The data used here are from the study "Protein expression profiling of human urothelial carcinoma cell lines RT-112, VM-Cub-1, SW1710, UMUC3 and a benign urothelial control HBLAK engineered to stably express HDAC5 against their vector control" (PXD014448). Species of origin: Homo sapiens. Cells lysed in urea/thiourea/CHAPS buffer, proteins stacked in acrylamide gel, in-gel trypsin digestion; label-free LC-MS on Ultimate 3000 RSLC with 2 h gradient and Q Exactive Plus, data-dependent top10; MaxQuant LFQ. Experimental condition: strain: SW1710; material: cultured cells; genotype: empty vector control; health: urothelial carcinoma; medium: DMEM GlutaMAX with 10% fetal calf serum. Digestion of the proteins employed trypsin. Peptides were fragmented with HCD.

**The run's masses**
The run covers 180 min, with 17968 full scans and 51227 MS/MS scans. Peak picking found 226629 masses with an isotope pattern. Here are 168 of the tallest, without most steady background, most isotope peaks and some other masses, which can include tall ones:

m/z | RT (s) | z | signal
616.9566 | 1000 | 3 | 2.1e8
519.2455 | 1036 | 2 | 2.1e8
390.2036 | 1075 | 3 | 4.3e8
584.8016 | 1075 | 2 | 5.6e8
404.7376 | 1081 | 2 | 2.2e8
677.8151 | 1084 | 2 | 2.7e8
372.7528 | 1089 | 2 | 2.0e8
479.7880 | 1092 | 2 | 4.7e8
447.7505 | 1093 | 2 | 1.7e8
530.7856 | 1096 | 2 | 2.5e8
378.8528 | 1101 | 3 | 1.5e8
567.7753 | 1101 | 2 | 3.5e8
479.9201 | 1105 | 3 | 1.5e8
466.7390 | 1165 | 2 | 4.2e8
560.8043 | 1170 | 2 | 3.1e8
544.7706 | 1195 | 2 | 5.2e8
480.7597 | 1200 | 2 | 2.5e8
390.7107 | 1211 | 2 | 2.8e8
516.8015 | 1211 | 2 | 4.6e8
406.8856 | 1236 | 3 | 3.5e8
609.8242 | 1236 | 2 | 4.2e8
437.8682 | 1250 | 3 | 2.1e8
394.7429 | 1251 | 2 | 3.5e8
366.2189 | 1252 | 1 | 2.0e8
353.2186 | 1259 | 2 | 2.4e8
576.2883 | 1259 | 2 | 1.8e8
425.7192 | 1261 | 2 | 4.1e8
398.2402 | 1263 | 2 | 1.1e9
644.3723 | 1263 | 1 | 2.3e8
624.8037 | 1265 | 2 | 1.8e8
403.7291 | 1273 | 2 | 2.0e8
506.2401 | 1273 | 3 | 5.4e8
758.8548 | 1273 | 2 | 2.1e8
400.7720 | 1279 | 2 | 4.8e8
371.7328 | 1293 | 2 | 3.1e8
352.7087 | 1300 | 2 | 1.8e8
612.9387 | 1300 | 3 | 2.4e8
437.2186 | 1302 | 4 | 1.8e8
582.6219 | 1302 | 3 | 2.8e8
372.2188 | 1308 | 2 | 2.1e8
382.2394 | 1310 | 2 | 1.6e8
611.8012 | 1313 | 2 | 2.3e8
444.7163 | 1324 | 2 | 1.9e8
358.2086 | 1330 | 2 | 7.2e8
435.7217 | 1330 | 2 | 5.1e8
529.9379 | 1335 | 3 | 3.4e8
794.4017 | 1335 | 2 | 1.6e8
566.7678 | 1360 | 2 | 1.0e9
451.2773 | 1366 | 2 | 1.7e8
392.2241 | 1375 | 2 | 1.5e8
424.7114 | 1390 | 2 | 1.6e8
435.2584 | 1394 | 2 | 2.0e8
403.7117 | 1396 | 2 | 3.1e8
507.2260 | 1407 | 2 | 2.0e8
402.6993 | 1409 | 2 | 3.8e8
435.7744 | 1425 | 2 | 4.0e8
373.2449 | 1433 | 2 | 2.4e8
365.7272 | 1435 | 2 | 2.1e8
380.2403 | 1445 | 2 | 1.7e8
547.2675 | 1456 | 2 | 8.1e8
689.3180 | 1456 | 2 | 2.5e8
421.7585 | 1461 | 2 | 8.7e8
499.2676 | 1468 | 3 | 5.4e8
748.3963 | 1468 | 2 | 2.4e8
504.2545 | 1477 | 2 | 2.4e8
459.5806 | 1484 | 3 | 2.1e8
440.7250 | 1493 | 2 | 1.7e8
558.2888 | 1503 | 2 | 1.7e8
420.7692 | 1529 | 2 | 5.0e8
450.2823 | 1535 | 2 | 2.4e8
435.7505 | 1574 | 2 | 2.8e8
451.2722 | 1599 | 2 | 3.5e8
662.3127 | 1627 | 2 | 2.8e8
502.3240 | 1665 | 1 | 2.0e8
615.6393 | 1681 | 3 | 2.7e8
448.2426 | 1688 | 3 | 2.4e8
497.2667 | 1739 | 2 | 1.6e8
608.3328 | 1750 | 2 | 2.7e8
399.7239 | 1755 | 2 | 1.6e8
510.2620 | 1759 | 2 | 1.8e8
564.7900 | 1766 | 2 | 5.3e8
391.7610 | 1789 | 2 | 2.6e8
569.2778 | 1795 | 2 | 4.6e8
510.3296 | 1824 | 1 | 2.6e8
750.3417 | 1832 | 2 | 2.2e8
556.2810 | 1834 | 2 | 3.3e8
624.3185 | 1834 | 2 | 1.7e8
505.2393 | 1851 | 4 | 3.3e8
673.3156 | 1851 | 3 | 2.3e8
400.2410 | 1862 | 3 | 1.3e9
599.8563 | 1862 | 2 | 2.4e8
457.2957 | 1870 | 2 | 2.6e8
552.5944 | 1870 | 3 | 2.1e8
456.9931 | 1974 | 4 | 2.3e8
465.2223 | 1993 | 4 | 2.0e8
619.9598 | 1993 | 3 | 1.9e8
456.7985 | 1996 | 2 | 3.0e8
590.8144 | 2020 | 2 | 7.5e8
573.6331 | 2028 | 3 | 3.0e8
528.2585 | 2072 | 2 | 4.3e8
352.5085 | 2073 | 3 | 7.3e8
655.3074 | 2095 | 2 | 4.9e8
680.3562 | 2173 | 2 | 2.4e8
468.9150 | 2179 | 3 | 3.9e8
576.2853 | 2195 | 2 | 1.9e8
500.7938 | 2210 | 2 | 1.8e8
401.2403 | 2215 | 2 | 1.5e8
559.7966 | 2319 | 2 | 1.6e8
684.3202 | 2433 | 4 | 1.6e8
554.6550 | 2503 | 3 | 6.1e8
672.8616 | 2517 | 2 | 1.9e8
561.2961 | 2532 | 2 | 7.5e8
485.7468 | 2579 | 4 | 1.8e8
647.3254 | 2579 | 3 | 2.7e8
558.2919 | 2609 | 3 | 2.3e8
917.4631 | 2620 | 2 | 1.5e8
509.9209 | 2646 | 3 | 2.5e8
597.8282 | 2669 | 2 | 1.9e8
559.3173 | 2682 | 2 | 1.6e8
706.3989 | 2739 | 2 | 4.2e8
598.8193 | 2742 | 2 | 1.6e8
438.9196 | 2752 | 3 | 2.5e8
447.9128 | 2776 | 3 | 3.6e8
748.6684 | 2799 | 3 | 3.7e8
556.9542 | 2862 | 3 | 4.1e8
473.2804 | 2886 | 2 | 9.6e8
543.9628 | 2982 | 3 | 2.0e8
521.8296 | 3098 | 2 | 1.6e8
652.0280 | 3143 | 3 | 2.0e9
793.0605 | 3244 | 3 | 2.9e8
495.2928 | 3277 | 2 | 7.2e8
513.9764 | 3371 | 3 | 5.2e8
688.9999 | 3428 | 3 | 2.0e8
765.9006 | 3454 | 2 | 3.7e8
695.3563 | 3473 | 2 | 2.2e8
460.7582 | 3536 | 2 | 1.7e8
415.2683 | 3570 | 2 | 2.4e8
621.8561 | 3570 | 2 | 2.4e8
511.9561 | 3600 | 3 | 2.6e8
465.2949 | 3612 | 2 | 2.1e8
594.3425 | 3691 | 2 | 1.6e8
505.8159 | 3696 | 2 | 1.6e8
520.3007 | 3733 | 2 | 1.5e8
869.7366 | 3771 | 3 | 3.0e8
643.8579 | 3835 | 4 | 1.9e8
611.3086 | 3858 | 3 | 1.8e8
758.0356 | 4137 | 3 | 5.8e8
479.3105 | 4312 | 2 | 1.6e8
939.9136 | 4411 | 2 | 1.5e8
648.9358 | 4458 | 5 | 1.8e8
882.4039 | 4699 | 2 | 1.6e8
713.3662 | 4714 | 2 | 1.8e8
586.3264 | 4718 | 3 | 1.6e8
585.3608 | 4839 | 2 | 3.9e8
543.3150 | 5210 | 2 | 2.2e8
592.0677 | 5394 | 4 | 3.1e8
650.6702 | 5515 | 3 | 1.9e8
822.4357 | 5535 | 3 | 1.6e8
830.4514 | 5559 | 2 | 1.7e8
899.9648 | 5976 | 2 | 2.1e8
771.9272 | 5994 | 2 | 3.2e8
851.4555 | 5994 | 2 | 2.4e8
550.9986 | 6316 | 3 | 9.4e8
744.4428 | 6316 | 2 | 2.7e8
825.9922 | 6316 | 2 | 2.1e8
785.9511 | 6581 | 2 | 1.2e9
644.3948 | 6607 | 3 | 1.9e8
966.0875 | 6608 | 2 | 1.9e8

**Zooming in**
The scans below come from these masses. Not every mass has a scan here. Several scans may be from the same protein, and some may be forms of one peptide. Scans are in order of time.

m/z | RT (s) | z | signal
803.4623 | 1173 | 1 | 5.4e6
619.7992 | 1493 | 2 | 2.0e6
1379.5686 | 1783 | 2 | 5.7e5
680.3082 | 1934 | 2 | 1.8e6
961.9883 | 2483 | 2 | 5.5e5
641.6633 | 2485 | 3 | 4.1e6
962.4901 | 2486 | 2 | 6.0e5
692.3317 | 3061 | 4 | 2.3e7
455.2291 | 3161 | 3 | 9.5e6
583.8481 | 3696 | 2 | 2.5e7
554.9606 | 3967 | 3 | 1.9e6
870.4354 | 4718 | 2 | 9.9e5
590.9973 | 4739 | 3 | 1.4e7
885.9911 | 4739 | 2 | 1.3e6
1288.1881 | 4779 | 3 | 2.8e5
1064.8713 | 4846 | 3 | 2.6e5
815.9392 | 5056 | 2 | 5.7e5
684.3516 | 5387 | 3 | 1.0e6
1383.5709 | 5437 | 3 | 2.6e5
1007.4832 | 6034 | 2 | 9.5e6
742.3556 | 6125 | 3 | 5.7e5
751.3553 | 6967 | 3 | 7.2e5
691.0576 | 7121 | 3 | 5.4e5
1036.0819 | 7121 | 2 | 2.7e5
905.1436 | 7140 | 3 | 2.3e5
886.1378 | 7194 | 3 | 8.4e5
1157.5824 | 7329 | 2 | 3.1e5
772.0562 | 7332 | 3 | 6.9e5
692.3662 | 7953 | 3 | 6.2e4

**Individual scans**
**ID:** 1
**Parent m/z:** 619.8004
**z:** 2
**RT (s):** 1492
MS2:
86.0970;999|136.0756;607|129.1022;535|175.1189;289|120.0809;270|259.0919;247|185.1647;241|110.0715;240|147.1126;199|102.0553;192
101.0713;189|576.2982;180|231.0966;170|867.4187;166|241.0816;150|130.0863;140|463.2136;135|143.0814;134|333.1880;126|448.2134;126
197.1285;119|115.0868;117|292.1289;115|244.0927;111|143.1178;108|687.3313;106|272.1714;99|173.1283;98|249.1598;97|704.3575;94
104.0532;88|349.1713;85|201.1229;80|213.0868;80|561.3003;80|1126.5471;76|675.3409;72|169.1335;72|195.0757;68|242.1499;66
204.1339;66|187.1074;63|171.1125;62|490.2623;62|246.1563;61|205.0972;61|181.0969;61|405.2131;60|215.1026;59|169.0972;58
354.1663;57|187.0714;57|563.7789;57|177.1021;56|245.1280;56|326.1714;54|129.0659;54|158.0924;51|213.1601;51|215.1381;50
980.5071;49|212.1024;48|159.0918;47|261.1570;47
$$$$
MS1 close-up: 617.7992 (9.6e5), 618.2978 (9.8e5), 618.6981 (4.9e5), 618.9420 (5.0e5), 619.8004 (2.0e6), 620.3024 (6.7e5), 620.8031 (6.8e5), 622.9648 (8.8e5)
Assignment: EEIYQLNSDK (confident, 99%)
From: Alpha-methylacyl-CoA racemase (AMACR, Q9UHK6)
Peak assignments: 86.0970 imm(L/I), 101.0713 imm(Q), 102.0553 a1, 129.1022 y1-H2O, 130.0863 y1-NH3, 136.0756 imm(Y), 147.1126 y1, 231.0966 a2, 241.0816 b2-H2O, 242.1499 internal QL, 259.0919 b2, 292.1289 internal YQ, 349.1713 y3, 354.1663 b3-H2O, 405.2131 internal IYQ, 463.2136 y4, 576.2982 y5, 687.3313 y6-NH3, 704.3575 y6, 867.4187 y7, 980.5071 y8

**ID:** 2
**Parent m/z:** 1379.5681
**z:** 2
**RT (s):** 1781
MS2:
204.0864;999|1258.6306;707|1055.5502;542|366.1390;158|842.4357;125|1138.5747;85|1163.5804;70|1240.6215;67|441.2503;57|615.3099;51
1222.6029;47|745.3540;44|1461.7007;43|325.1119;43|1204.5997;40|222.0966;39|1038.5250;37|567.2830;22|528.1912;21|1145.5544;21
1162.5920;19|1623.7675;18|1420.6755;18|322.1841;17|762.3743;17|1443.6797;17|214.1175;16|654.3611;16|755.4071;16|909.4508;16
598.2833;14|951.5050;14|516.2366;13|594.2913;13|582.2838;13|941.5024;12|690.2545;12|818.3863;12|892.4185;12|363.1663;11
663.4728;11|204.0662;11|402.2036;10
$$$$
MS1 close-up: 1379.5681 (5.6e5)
Assignment: N[Glycan:HexNAc2Hex8]VSTNVFFK (probable, 90%)
From: CD109 antigen (CD109, Q6YHK3)
Peak assignments: 204.0864 HexNAc oxonium, 214.1175 b2, 366.1390 HexHexNAc oxonium, 402.2036 b4, 441.2503 y3, 516.2366 b5, 528.1912 Hex2HexNAc oxonium, 598.2833 b6-NH3, 615.3099 b6, 654.3611 y5, 745.3540 b7-NH3, 755.4071 y6, 762.3743 b7, 842.4357 y7, 892.4185 b8-NH3, 909.4508 b8, 941.5024 y8, 1055.5502 Y0, 1258.6306 Y1, 1461.7007 Y2, 1623.7675 Y3

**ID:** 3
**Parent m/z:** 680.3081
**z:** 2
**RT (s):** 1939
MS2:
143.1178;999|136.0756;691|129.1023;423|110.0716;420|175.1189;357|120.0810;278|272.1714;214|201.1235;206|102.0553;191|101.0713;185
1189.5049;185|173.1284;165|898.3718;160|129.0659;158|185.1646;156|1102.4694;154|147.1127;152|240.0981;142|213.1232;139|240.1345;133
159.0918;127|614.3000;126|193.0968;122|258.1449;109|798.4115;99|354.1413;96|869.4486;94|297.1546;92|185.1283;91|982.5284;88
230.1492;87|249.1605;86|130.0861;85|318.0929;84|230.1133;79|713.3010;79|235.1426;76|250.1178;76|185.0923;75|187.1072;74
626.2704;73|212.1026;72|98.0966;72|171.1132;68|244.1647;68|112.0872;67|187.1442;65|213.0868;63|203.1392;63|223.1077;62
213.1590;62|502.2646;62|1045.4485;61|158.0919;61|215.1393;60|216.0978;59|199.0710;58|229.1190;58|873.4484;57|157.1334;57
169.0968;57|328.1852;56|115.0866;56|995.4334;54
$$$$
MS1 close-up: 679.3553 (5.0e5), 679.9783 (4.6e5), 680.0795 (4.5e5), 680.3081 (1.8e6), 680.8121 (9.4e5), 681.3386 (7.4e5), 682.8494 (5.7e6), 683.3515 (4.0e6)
Assignment: [Carbamidomethyl]-LSGFGQSGSFC[Carbamidomethyl]R (probable, 85%)
From: Alpha-methylacyl-CoA racemase (AMACR, Q9UHK6)
Peak assignments: 101.0713 imm(Q), 112.0872 imm(R-NH3), 120.0810 imm(F), 143.1178 a1, 158.0919 y1-NH3, 171.1132 b1, 175.1189 y1, 230.1492 a2, 240.1345 b2-H2O, 258.1449 b2, 297.1546 b3-H2O, 626.2704 y5, 713.3010 y6, 898.3718 y8, 1045.4485 y9, 1102.4694 y10, 1189.5049 y11

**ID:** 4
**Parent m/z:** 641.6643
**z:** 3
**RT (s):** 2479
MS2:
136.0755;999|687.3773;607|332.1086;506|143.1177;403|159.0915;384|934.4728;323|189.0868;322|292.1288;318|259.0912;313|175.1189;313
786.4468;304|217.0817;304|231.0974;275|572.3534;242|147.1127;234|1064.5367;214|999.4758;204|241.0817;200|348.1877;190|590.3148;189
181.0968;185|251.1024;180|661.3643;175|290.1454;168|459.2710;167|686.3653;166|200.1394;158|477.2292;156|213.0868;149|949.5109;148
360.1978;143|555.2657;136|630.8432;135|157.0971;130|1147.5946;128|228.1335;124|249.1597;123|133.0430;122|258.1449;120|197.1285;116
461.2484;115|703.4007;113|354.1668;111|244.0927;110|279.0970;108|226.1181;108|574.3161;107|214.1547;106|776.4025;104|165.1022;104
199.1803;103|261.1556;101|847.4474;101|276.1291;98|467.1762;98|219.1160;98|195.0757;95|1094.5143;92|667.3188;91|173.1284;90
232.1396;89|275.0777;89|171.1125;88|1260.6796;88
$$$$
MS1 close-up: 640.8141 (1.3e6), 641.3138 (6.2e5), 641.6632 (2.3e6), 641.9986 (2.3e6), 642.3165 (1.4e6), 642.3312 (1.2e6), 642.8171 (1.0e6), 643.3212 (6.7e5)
Compared with scan 1, this peptide measures about 684.38 Da heavier. The peaks in common include scan 1's b2 and y1. Shifted by that mass: that scan's y4 to 1147.5946 (y10 here), y5 to 1260.6796 (y11 here).
Assignment: EEIYQLNSDKIIESNK (confident, 99%)
From: Alpha-methylacyl-CoA racemase (AMACR, Q9UHK6)
Peak assignments: 136.0755 imm(Y), 147.1127 y1, 231.0974 a2, 241.0817 b2-H2O, 259.0912 b2, 261.1556 y2, 348.1877 y3, 354.1668 b3-H2O, 477.2292 y4, 590.3148 y5, 630.8432 y11++, 686.3653 y6-NH3, 703.4007 y6, 776.4025 y13++, 1147.5946 y10, 1260.6796 y11
Probable co-eluting peptide: SEDYVDIVQGR, 2+, precursor 640.81. Ions: 175.1189 y1, 217.0817 b2, 232.1396 y2, 332.1086 b3, 360.1978 y3, 572.3534 y5, 687.3773 y6, 786.4468 y7, 949.5109 y8, 1064.5367 y9

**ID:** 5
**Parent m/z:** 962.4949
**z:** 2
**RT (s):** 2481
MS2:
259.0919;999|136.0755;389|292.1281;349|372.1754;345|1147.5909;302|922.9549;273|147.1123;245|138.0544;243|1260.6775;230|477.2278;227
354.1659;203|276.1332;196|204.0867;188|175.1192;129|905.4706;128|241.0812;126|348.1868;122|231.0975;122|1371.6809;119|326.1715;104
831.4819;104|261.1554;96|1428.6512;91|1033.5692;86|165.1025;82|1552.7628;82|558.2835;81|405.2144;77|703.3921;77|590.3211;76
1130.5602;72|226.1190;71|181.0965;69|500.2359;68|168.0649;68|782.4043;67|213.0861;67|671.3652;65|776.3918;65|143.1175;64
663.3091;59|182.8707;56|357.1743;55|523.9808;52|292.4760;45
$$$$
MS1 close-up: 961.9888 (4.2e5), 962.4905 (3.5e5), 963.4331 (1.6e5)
Assignment: EEIYQLNSDKIIESNK via the M+1 peak (confident, 99%)
From: Alpha-methylacyl-CoA racemase (AMACR, Q9UHK6)
Peak assignments: 136.0755 imm(Y), 147.1123 y1, 231.0975 a2, 241.0812 b2-H2O, 259.0919 b2, 261.1554 y2, 292.1281 internal YQ, 348.1868 y3, 354.1659 b3-H2O, 372.1754 b3, 405.2144 internal IYQ, 477.2278 y4, 590.3211 y5, 703.3921 y6, 776.3918 b6, 831.4819 y7, 1130.5602 y10-NH3, 1147.5909 y10, 1260.6775 y11

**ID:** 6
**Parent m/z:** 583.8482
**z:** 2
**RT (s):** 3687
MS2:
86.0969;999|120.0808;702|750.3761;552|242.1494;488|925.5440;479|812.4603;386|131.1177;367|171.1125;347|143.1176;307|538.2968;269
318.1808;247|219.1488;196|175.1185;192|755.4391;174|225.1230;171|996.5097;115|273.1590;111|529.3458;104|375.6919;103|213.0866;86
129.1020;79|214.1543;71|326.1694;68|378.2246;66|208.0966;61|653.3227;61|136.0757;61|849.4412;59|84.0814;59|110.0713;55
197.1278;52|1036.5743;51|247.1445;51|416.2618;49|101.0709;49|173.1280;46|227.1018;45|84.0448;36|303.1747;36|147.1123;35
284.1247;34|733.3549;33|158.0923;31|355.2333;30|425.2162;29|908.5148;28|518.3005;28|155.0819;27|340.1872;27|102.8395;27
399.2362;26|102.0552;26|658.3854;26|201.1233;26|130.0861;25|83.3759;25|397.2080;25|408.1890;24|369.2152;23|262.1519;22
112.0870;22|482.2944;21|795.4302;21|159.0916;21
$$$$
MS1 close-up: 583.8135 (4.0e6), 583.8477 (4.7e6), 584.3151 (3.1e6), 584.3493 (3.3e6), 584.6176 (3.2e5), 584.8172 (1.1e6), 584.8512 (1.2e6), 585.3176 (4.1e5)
Assignment: LQLGPEILQR (confident, 99%)
From: Alpha-methylacyl-CoA racemase (AMACR, Q9UHK6)
Peak assignments: 84.0448 imm(E-H2O), 86.0969 imm(L/I), 101.0709 imm(Q), 102.0552 imm(E), 112.0870 imm(R-NH3), 155.0819 internal GP, 158.0923 y1-NH3, 175.1185 y1, 214.1543 a2, 225.1230 b2-NH3, 227.1018 internal PE, 242.1494 b2, 284.1247 internal GPE, 303.1747 y2, 340.1872 internal PEI, 355.2333 b3, 369.2152 y6-H2O++, 378.2246 y6++, 397.2080 internal LGPE, 399.2362 y3-NH3, 416.2618 y3, 518.3005 y9-H2O++, 529.3458 y4, 658.3854 y5, 755.4391 y6, 795.4302 y7-NH3, 812.4603 y7, 908.5148 y8-NH3, 925.5440 y8, 1036.5743 y9-NH3
Probable co-eluting peptide: AVFVPDIYSR, 2+, precursor 583.81. Ions: 171.1125 b2, 262.1519 y2, 318.1808 b3, 425.2162 y3, 538.2968 y4, 653.3227 y5, 750.3761 y6, 849.4412 y7, 996.5097 y8

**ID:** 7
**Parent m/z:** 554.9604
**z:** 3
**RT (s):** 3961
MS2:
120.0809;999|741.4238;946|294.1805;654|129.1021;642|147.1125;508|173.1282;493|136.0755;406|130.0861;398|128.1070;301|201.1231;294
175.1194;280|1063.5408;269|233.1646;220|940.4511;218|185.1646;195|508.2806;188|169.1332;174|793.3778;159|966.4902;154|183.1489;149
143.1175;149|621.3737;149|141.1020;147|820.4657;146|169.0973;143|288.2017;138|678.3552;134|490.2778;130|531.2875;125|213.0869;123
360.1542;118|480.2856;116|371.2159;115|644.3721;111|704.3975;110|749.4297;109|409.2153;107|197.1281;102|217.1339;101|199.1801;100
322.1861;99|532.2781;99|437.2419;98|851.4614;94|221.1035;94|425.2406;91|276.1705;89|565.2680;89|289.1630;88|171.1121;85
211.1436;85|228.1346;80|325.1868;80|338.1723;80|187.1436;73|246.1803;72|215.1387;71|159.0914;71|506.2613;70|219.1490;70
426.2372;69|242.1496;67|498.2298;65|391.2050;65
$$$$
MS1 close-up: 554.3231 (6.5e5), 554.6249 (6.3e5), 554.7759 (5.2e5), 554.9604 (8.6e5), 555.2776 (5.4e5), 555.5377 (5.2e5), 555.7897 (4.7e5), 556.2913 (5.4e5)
Assignment: none found
Seems to contain ions of: ALHSVLQAVPLNELR, 3+, precursor 553.99. Ions: 175.1194 y1, 288.2017 y2, 322.1861 b3, 531.2875 y4, 621.3737 b6, 644.3721 y5, 741.4238 y6, 749.4297 b7, 820.4657 b8

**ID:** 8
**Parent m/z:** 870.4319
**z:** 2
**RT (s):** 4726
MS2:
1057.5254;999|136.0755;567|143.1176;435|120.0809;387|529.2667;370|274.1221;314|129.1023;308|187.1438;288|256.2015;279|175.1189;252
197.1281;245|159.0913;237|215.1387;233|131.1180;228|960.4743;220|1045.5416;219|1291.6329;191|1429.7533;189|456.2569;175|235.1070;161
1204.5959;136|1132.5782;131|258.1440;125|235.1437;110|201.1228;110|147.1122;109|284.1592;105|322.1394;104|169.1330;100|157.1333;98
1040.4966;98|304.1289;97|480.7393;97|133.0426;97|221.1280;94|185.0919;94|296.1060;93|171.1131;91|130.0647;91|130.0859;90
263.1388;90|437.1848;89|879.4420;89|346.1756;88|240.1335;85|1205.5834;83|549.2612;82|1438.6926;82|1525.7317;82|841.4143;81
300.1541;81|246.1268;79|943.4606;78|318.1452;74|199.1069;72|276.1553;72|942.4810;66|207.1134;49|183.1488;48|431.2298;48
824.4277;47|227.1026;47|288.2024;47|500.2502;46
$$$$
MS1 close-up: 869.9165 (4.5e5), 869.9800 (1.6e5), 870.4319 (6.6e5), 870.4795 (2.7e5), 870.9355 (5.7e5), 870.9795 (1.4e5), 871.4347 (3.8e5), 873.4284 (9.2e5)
Assignment: TLSFSFPPNTVTGSER (confident, 99%)
From: CD109 antigen (CD109, Q6YHK3)
Peak assignments: 120.0809 imm(F), 175.1189 y1, 187.1438 a2, 197.1281 b2-H2O, 201.1228 internal LS, 207.1134 internal SF-CO, 215.1387 b2, 235.1070 internal SF, 240.1335 internal VTG-H2O, 258.1440 internal VTG, 284.1592 b3-H2O, 304.1289 internal SFS-H2O, 322.1394 internal SFS, 431.2298 b4-H2O, 480.7393 y9++, 529.2667 y10++, 549.2612 y5, 960.4743 y9, 1040.4966 y10-NH3, 1057.5254 y10, 1204.5959 y11, 1291.6329 y12, 1438.6926 y13, 1525.7317 y14

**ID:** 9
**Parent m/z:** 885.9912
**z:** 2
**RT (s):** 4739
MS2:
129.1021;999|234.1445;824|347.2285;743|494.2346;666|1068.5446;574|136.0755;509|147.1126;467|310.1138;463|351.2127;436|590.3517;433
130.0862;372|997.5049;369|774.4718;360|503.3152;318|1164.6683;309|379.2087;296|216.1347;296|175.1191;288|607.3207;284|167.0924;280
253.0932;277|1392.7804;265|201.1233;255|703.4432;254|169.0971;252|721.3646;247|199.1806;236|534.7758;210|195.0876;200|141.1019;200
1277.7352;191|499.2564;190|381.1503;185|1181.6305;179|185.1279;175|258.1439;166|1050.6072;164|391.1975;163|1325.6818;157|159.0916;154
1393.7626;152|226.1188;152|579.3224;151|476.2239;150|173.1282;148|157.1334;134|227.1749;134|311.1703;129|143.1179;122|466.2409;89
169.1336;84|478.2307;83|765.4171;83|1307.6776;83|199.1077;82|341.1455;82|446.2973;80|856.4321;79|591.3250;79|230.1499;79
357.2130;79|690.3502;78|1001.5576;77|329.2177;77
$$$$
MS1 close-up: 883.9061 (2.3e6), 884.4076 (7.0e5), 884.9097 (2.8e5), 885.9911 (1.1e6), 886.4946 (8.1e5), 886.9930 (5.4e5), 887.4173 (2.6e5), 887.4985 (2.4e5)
Assignment: LAGHDINYLALSGVLSK (confident, 99%)
From: Alpha-methylacyl-CoA racemase (AMACR, Q9UHK6)
Peak assignments: 129.1021 y1-H2O, 130.0862 y1-NH3, 136.0755 imm(Y), 147.1126 y1, 157.1334 a2, 167.0924 internal GH-CO, 173.1282 internal LS-CO, 185.1279 b2, 195.0876 internal GH, 201.1233 internal LS, 216.1347 y2-H2O, 234.1445 y2, 253.0932 internal HD, 258.1439 internal LSG, 310.1138 internal GHD, 329.2177 y3-H2O, 347.2285 y3, 351.2127 a4, 357.2130 internal LSGV, 379.2087 b4, 381.1503 internal AGHD, 391.1975 internal INY, 446.2973 y4, 466.2409 a5, 476.2239 b5-H2O, 494.2346 b5, 499.2564 b9++, 503.3152 y5, 534.7758 b10++, 579.3224 a6, 590.3517 y6, 591.3250 b11++, 607.3207 b6, 703.4432 y7, 721.3646 b7, 765.4171 y14++, 774.4718 y8, 997.5049 b9, 1050.6072 y10, 1068.5446 b10, 1164.6683 y11, 1181.6305 b11, 1277.7352 y12, 1307.6776 b13-H2O, 1325.6818 b13, 1392.7804 y13

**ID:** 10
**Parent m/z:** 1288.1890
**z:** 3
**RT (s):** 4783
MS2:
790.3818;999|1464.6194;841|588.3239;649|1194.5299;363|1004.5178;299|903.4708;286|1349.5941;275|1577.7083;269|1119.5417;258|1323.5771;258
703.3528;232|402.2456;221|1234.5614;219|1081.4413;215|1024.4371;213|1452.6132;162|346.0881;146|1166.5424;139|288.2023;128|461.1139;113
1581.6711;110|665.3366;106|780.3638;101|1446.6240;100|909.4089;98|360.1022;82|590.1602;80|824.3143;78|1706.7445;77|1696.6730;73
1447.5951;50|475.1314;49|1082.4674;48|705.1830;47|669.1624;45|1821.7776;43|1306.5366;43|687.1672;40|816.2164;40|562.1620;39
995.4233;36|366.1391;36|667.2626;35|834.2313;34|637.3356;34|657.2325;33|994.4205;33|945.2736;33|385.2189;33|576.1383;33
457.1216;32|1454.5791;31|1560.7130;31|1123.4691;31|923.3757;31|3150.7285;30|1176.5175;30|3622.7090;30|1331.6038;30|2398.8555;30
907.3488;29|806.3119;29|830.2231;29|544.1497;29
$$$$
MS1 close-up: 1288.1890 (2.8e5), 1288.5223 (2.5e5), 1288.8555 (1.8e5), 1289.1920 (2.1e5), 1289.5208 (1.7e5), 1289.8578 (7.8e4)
Assignment: TVAQQHDEDGIEEEDDDDDEIDDDDTISDWNLR (confident, 99%)
From: Transportin-1 (TNPO1, Q92973)
Peak assignments: 288.2023 y2, 346.0881 internal DDD, 360.1022 internal DED, 385.2189 y3-NH3, 402.2456 y3, 461.1139 internal DDDD, 475.1314 internal EDDD, 588.3239 y4, 665.3366 b6, 703.3528 y5, 780.3638 b7, 790.3818 y6, 903.4708 y7, 909.4089 b8, 1004.5178 y8, 1024.4371 b9, 1081.4413 b10, 1119.5417 y9, 1166.5424 a11, 1176.5175 b11-H2O, 1194.5299 b11, 1234.5614 y10, 1306.5366 b12-NH3, 1323.5771 b12, 1349.5941 y11, 1446.6240 y12-H2O, 1447.5951 y12-NH3, 1452.6132 b13, 1464.6194 y12, 1577.7083 y13, 1581.6711 b14, 1696.6730 b15, 1706.7445 y14, 1821.7776 y15

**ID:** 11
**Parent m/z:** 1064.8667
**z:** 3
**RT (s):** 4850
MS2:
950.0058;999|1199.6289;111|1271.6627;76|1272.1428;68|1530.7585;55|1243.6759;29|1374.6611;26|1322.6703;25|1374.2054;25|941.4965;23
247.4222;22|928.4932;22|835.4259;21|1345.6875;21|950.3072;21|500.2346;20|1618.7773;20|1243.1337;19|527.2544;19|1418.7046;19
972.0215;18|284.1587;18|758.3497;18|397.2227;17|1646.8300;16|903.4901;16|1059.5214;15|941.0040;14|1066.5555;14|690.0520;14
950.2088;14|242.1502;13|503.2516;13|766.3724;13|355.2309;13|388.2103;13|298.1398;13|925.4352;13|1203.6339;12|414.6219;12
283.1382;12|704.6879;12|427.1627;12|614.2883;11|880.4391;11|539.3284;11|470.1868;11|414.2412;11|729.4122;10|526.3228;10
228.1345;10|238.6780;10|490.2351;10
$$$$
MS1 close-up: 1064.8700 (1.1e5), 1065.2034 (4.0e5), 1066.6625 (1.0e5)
Assignment: TSLGSGFGSPSVTDPRPLNPSAYSSTTLPAAR via the M+1 peak (possible, 50%)
From: Plakophilin-4 (PKP4, Q99569), if the peptide is right
Peak assignments: 228.1345 internal LN, 284.1587 b3-H2O, 397.2227 y4-NH3, 414.2412 y4, 500.2346 internal PSVTD, 503.2516 b6, 729.4122 y7, 903.4901 y9, 941.0040 y18-H2O++, 941.4965 y18-NH3++, 950.0058 y18++, 1059.5214 b12-H2O, 1066.5555 y10, 1199.6289 y23++, 1243.1337 y24++, 1271.6627 y25++, 1418.7046 y14-NH3

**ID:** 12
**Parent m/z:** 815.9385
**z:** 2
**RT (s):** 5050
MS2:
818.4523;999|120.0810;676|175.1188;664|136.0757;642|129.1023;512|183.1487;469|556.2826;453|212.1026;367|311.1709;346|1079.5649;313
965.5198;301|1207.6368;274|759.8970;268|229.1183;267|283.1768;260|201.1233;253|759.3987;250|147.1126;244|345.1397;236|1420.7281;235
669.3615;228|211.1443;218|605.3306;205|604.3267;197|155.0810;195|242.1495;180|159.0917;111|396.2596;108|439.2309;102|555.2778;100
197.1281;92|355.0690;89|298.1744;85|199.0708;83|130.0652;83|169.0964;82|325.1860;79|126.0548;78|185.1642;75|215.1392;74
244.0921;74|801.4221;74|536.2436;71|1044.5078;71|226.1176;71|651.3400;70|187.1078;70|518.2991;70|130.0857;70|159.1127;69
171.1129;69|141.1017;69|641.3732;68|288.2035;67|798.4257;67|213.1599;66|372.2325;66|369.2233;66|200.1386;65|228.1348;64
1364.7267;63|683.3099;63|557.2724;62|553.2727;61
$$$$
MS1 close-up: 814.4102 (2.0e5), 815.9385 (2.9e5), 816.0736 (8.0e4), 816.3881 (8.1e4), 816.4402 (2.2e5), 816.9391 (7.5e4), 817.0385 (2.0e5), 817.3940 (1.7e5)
Assignment: LPGGVQNFPQFSALR (confident, 99%)
From: E3 ubiquitin-protein ligase HUWE1 (HUWE1, Q7Z6Z7)
Peak assignments: 120.0810 imm(F), 175.1188 y1, 183.1487 a2, 211.1443 b2, 212.1026 internal PGG, 288.2035 y2, 311.1709 internal PGGV, 325.1860 b4, 439.2309 internal PGGVQ, 553.2727 internal PGGVQN, 759.3987 y14++, 759.8970 y14++ isotope, 801.4221 y7-NH3, 818.4523 y7, 965.5198 y8, 1079.5649 y9, 1420.7281 y13

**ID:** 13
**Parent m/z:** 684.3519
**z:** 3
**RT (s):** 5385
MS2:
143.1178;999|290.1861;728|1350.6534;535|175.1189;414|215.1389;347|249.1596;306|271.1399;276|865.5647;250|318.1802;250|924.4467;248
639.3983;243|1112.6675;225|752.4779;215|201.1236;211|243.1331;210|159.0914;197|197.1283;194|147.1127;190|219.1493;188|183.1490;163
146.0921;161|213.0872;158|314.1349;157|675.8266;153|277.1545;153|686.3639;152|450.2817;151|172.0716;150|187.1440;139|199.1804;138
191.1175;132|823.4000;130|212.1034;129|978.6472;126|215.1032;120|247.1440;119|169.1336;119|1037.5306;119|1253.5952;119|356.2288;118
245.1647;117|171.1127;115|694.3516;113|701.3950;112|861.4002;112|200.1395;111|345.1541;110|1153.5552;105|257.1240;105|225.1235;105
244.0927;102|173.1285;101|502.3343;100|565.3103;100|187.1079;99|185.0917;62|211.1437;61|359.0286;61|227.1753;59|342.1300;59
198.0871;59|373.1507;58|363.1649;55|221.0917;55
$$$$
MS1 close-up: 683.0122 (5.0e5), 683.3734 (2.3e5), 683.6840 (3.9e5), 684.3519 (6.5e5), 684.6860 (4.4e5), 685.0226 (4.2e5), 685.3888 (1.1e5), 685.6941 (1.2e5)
Assignment: [Carbamidomethyl]-LFVGNLPTDITEEDFKR (probable, 85%)
From: Paraspeckle component 1 (PSPC1, Q8WXF1)
Peak assignments: 143.1178 a1, 171.1127 b1, 175.1189 y1, 271.1399 internal VGN, 290.1861 a2, 314.1349 internal PTD, 318.1802 b2, 450.2817 y3, 565.3103 y4, 675.8266 y11++, 694.3516 y5, 701.3950 b6, 823.4000 y6, 924.4467 y7, 1037.5306 y8, 1253.5952 y10, 1350.6534 y11

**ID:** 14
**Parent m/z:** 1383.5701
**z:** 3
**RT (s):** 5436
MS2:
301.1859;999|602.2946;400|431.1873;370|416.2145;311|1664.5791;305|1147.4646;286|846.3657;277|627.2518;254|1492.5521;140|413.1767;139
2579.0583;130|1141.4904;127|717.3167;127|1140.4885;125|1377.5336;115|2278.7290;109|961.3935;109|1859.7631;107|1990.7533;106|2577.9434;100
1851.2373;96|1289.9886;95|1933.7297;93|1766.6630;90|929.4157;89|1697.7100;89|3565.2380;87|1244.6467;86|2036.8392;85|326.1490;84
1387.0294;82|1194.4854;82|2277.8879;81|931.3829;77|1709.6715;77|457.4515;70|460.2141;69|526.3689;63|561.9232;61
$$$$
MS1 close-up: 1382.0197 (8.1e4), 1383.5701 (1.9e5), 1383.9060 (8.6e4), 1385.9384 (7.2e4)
Assignment: NTNTPNNWDTAFGHPQAYQGPATGDDDDWDEDWDGPK via the M+1 peak (possible, 50%); alternatively NTNTPN[Deamidated]NWDTAFGHPQAYQGPATGDDDDWDEDWDGPK (unlikely, 15%); alternatively NTNTPNN[Deamidated]WDTAFGHPQAYQGPATGDDDDWDEDWDGPK (unlikely, 15%); alternatively NTNTPNNWDTAFGHPQ[Deamidated]AYQGPATGDDDDWDEDWDGPK (unlikely, 5%)
From: Sorting nexin-9 (SNX9, Q9Y5X1)
Peak assignments (best match): 301.1859 y3, 413.1767 b4-H2O, 416.2145 y4, 431.1873 b4, 602.2946 y5, 627.2518 internal PNNWD, 717.3167 y6, 846.3657 y7, 961.3935 y8, 1140.4885 b10-H2O, 1141.4904 b10-H2O isotope, 1147.4646 y9, 1377.5336 y11, 1492.5521 y12, 1664.5791 y14, 1933.7297 y17, 1990.7533 y18

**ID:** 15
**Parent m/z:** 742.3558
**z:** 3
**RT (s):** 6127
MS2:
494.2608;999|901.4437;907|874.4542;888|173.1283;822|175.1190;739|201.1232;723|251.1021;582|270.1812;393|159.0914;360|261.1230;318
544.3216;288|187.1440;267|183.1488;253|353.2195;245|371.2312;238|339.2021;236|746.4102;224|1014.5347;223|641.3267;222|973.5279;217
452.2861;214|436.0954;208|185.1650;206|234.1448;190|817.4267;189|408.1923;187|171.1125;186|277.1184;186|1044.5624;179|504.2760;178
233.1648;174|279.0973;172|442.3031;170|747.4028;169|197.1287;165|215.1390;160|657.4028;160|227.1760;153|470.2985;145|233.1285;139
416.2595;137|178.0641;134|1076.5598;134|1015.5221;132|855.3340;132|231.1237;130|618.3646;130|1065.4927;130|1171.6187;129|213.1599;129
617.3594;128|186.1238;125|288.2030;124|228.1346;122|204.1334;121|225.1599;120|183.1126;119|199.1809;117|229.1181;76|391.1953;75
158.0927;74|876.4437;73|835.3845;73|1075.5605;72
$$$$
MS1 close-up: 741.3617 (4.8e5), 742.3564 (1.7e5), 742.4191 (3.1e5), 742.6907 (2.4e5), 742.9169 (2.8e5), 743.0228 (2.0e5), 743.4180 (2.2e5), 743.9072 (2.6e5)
Assignment: IGSSVEFDWC[Carbamidomethyl]AVGC[Carbamidomethyl]IQQLR (confident, 99%)
From: Multifunctional protein CAD (CAD, P27708)
Peak assignments: 158.0927 y1-NH3, 159.0914 imm(W), 171.1125 b2, 175.1190 y1, 228.1346 internal AVG, 288.2030 y2, 416.2595 y3, 544.3216 y4, 657.4028 y5, 817.4267 y6, 835.3845 b8, 874.4542 y7, 973.5279 y8, 1044.5624 y9

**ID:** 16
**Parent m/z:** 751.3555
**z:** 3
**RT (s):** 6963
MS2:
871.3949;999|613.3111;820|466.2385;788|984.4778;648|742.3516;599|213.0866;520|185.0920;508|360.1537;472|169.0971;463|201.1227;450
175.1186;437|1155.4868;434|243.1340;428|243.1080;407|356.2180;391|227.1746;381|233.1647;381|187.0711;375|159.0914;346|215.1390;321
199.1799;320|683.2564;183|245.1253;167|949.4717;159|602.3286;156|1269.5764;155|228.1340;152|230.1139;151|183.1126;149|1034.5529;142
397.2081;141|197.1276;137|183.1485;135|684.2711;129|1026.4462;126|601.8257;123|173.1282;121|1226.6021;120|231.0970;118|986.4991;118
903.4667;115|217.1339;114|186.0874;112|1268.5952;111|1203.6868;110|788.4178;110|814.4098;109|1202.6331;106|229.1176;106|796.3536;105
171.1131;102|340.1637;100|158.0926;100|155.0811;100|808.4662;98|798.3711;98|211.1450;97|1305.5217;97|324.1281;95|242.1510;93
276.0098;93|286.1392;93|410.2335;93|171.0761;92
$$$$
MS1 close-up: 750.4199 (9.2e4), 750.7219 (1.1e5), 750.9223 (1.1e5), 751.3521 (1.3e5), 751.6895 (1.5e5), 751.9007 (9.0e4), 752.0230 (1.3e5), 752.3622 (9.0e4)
Assignment: DPFIGEHTEEILEEFGFSR (confident, 99%)
From: Alpha-methylacyl-CoA racemase (AMACR, Q9UHK6)
Peak assignments: 158.0926 y1-NH3, 171.1131 internal IG, 175.1186 y1, 185.0920 a2, 187.0711 internal GE, 199.1799 internal IL-CO, 213.0866 b2, 215.1390 internal EI-CO, 227.1746 internal IL, 231.0970 internal TE, 243.1340 internal EI, 245.1253 y2-NH3, 324.1281 internal GEH, 356.2180 internal EIL, 360.1537 b3, 466.2385 y4, 613.3111 y5, 742.3516 y6, 796.3536 b7, 871.3949 y7, 984.4778 y8, 1026.4462 b9, 1155.4868 b10, 1226.6021 y10, 1268.5952 b11

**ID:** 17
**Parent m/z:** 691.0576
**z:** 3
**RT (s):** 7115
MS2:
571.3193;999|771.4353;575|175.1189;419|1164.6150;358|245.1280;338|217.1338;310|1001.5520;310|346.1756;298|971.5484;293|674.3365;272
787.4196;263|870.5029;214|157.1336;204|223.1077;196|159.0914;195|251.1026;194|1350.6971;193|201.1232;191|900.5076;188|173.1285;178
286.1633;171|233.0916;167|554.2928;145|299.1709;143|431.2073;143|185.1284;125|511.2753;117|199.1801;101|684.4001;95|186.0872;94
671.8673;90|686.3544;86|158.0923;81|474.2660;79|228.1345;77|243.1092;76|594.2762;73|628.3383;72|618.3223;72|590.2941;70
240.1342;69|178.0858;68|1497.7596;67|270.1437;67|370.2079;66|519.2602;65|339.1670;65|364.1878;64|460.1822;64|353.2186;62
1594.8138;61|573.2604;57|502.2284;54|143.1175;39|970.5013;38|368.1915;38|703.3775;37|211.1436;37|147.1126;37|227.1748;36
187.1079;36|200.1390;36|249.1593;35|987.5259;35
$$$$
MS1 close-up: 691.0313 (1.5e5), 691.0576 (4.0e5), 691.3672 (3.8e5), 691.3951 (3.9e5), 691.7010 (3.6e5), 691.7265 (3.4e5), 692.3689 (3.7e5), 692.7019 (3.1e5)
Assignment: ALNAGYILNGLTVSIPGLER (confident, 99%)
From: Coatomer subunit gamma-1 (COPG1, Q9Y678)
Peak assignments: 157.1336 a2, 158.0923 y1-NH3, 173.1285 internal TV-CO, 175.1189 y1, 185.1284 b2, 186.0872 internal NA, 187.1079 internal VS, 199.1801 internal IL-CO, 200.1390 internal LN-CO, 201.1232 internal TV, 211.1436 internal IP, 227.1748 internal IL, 228.1345 internal LN, 243.1092 internal NAG, 286.1633 y5++, 299.1709 b3, 370.2079 b4, 474.2660 y4, 554.2928 y5-NH3, 571.3193 y5, 573.2604 b6-NH3, 590.2941 b6, 684.4001 y6, 686.3544 b7-NH3, 703.3775 b7, 771.4353 y7, 870.5029 y8, 970.5013 b10-NH3, 971.5484 y9, 987.5259 b10

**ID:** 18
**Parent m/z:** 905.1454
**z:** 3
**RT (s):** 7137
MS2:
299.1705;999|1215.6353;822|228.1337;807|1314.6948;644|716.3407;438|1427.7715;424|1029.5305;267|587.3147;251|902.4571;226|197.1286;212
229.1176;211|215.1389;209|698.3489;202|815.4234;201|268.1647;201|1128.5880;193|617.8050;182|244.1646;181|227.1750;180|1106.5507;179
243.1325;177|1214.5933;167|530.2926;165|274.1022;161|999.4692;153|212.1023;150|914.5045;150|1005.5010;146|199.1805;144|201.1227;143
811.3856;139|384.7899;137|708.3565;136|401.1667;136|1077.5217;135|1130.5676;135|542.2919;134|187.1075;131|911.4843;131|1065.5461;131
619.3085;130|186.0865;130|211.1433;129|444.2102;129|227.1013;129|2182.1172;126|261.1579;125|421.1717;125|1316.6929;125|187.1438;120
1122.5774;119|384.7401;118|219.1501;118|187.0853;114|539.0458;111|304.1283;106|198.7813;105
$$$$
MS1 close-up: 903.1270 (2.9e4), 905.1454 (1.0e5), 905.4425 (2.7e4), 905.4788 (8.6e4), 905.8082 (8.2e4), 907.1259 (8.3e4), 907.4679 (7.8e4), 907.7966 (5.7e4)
Assignment: INALTAASEAAC[Carbamidomethyl]LIVSVDETIK[Carbamidomethyl]NPR (unlikely, 30%); alternatively INALTAASEAAC[Carbamidomethyl]LIVSVDE[Carbamidomethyl]TIKNPR (unlikely, 10%)
Same sequence; the site is what is uncertain.
From: T-complex protein 1 subunit eta (CCT7, Q99832), if the peptide is right
Peak assignments (best match): 228.1337 b2, 299.1705 b3, 914.5045 y7, 1029.5305 y8, 1065.5461 y19++, 1128.5880 y9, 1215.6353 y10, 1314.6948 y11, 1427.7715 y12

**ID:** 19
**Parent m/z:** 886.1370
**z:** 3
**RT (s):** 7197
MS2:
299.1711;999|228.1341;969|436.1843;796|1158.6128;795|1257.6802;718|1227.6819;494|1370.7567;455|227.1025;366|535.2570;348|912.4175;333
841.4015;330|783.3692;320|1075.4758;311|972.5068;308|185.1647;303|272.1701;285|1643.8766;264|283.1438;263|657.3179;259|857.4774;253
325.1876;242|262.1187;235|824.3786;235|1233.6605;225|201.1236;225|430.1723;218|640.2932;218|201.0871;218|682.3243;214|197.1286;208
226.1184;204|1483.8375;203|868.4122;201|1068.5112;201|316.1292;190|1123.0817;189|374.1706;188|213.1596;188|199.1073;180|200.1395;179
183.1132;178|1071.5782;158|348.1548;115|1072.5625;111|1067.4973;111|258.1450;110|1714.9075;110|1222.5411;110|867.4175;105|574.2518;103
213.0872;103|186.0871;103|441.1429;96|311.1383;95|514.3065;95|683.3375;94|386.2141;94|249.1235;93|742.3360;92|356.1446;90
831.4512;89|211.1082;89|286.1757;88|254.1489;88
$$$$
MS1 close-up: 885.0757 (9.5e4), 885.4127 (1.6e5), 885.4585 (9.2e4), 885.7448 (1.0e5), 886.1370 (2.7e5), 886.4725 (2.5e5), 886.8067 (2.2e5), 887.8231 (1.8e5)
Assignment: INALTAASEAAC[Carbamidomethyl]LIVSVDETIKNPR (confident, 99%)
From: T-complex protein 1 subunit eta (CCT7, Q99832)
Peak assignments: 200.1395 a2, 211.1082 b2-NH3, 228.1341 b2, 272.1701 y2, 286.1757 internal ALT, 299.1711 b3, 386.2141 y3, 514.3065 y4, 857.4774 y7, 972.5068 y8, 1071.5782 y9, 1072.5625 y20++, 1123.0817 y21++, 1158.6128 y10, 1257.6802 y11, 1370.7567 y12, 1483.8375 y13, 1643.8766 y14, 1714.9075 y15

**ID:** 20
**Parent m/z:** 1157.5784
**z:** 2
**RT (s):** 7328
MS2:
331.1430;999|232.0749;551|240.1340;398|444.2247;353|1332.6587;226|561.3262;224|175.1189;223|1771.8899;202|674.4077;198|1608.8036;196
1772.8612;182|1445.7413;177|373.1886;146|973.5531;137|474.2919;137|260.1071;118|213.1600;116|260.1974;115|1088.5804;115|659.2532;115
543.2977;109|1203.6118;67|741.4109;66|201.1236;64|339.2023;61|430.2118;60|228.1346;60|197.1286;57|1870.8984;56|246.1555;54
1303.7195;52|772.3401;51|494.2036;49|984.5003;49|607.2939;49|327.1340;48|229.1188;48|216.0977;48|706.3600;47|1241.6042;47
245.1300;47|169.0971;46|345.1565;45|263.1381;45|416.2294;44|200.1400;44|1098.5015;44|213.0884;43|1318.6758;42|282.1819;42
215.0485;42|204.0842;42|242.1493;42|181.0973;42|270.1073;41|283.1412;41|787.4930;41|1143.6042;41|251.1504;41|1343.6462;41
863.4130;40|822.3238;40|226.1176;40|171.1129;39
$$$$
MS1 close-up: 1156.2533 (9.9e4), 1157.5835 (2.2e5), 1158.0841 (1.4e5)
Assignment: AC[Carbamidomethyl]VIVYYIEDDGEIISDVLK (confident, 99%)
From: CD109 antigen (CD109, Q6YHK3)
Peak assignments: 201.1236 internal IS, 204.0842 a2, 213.1600 internal VI, 232.0749 b2, 260.1071 internal C[Carbamidomethyl]V, 260.1974 y2, 263.1381 internal VY, 327.1340 internal YY, 331.1430 b3, 373.1886 internal C[Carbamidomethyl]VI, 444.2247 b4, 474.2919 y4, 543.2977 b5, 561.3262 y5, 674.4077 y6, 706.3600 b6, 787.4930 y7, 973.5531 y9, 1088.5804 y10, 1203.6118 y11, 1332.6587 y12, 1445.7413 y13, 1608.8036 y14

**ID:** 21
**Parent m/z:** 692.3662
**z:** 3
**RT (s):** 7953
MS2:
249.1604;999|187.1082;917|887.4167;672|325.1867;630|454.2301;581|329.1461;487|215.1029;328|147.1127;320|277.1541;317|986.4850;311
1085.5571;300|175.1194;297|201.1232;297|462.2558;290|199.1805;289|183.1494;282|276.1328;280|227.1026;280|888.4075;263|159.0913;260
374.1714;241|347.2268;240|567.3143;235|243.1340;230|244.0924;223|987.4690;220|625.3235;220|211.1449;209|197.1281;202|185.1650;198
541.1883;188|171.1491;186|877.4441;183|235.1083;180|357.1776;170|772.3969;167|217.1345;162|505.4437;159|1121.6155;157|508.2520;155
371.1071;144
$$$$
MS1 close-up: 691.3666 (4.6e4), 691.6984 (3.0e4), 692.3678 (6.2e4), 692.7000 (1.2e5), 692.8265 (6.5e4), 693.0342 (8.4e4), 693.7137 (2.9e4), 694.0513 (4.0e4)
Assignment: YLFPLNEIVVDFYDSLK (confident, 99%)
From: Translation factor GUF1, mitochondrial (GUF1, Q8N442)
Peak assignments: 147.1127 y1, 249.1604 a2, 277.1541 b2, 325.1867 internal PLN, 347.2268 y3, 357.1776 internal LNE, 454.2301 internal PLNE, 462.2558 y4, 567.3143 internal PLNEI, 625.3235 y5, 772.3969 y6, 877.4441 b7, 887.4167 y7, 986.4850 y8, 1085.5571 y9

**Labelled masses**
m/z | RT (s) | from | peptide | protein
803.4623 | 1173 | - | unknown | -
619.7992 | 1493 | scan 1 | EEIYQLNSDK | AMACR
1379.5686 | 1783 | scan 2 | N[Glycan:HexNAc2Hex8]VSTNVFFK | CD109
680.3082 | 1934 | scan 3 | [Carbamidomethyl]-LSGFGQSGSFC[Carbamidomethyl]R | AMACR
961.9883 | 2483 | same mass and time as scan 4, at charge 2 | EEIYQLNSDKIIESNK | AMACR
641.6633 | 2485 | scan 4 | EEIYQLNSDKIIESNK | AMACR
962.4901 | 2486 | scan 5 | EEIYQLNSDKIIESNK via the M+1 peak | AMACR
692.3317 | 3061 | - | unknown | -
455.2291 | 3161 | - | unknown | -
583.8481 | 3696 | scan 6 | LQLGPEILQR | AMACR
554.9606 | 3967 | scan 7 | unknown | -
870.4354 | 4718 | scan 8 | TLSFSFPPNTVTGSER | CD109
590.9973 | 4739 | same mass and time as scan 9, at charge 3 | LAGHDINYLALSGVLSK | AMACR
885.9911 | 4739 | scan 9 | LAGHDINYLALSGVLSK | AMACR
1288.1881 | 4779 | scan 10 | TVAQQHDEDGIEEEDDDDDEIDDDDTISDWNLR | TNPO1
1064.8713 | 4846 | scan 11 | TSLGSGFGSPSVTDPRPLNPSAYSSTTLPAAR via the M+1 peak (uncertain) | PKP4, if the peptide is right
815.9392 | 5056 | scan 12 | LPGGVQNFPQFSALR | HUWE1
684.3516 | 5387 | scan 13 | [Carbamidomethyl]-LFVGNLPTDITEEDFKR | PSPC1
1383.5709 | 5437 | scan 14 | NTNTPNNWDTAFGHPQAYQGPATGDDDDWDEDWDGPK via the M+1 peak (modification uncertain) | SNX9
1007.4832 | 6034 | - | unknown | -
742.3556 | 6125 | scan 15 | IGSSVEFDWC[Carbamidomethyl]AVGC[Carbamidomethyl]IQQLR | CAD
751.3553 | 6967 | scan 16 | DPFIGEHTEEILEEFGFSR | AMACR
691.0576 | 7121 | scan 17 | ALNAGYILNGLTVSIPGLER | COPG1
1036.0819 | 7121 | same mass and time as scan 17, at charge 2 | ALNAGYILNGLTVSIPGLER | COPG1
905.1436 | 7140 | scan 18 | INALTAASEAAC[Carbamidomethyl]LIVSVDETIK[Carbamidomethyl]NPR (only a guess) | CCT7, if the peptide is right
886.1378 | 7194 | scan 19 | INALTAASEAAC[Carbamidomethyl]LIVSVDETIKNPR | CCT7
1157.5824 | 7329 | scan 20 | AC[Carbamidomethyl]VIVYYIEDDGEIISDVLK | CD109
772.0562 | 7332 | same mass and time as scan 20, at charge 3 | AC[Carbamidomethyl]VIVYYIEDDGEIISDVLK | CD109
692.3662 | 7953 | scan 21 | YLFPLNEIVVDFYDSLK | GUF1

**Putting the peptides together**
- Scans 1, 3, 4, 5, 6, 9 and 16: 6 peptides of Alpha-methylacyl-CoA racemase (AMACR, Q9UHK6). These scans cover residues 88-97, 107-135 and 343-377 of its 382 residues.
- Scans 2, 8 and 20: 3 peptides of CD109 antigen (CD109, Q6YHK3). These scans cover residues 337-345, 529-548 and 879-894 of its 1445 residues.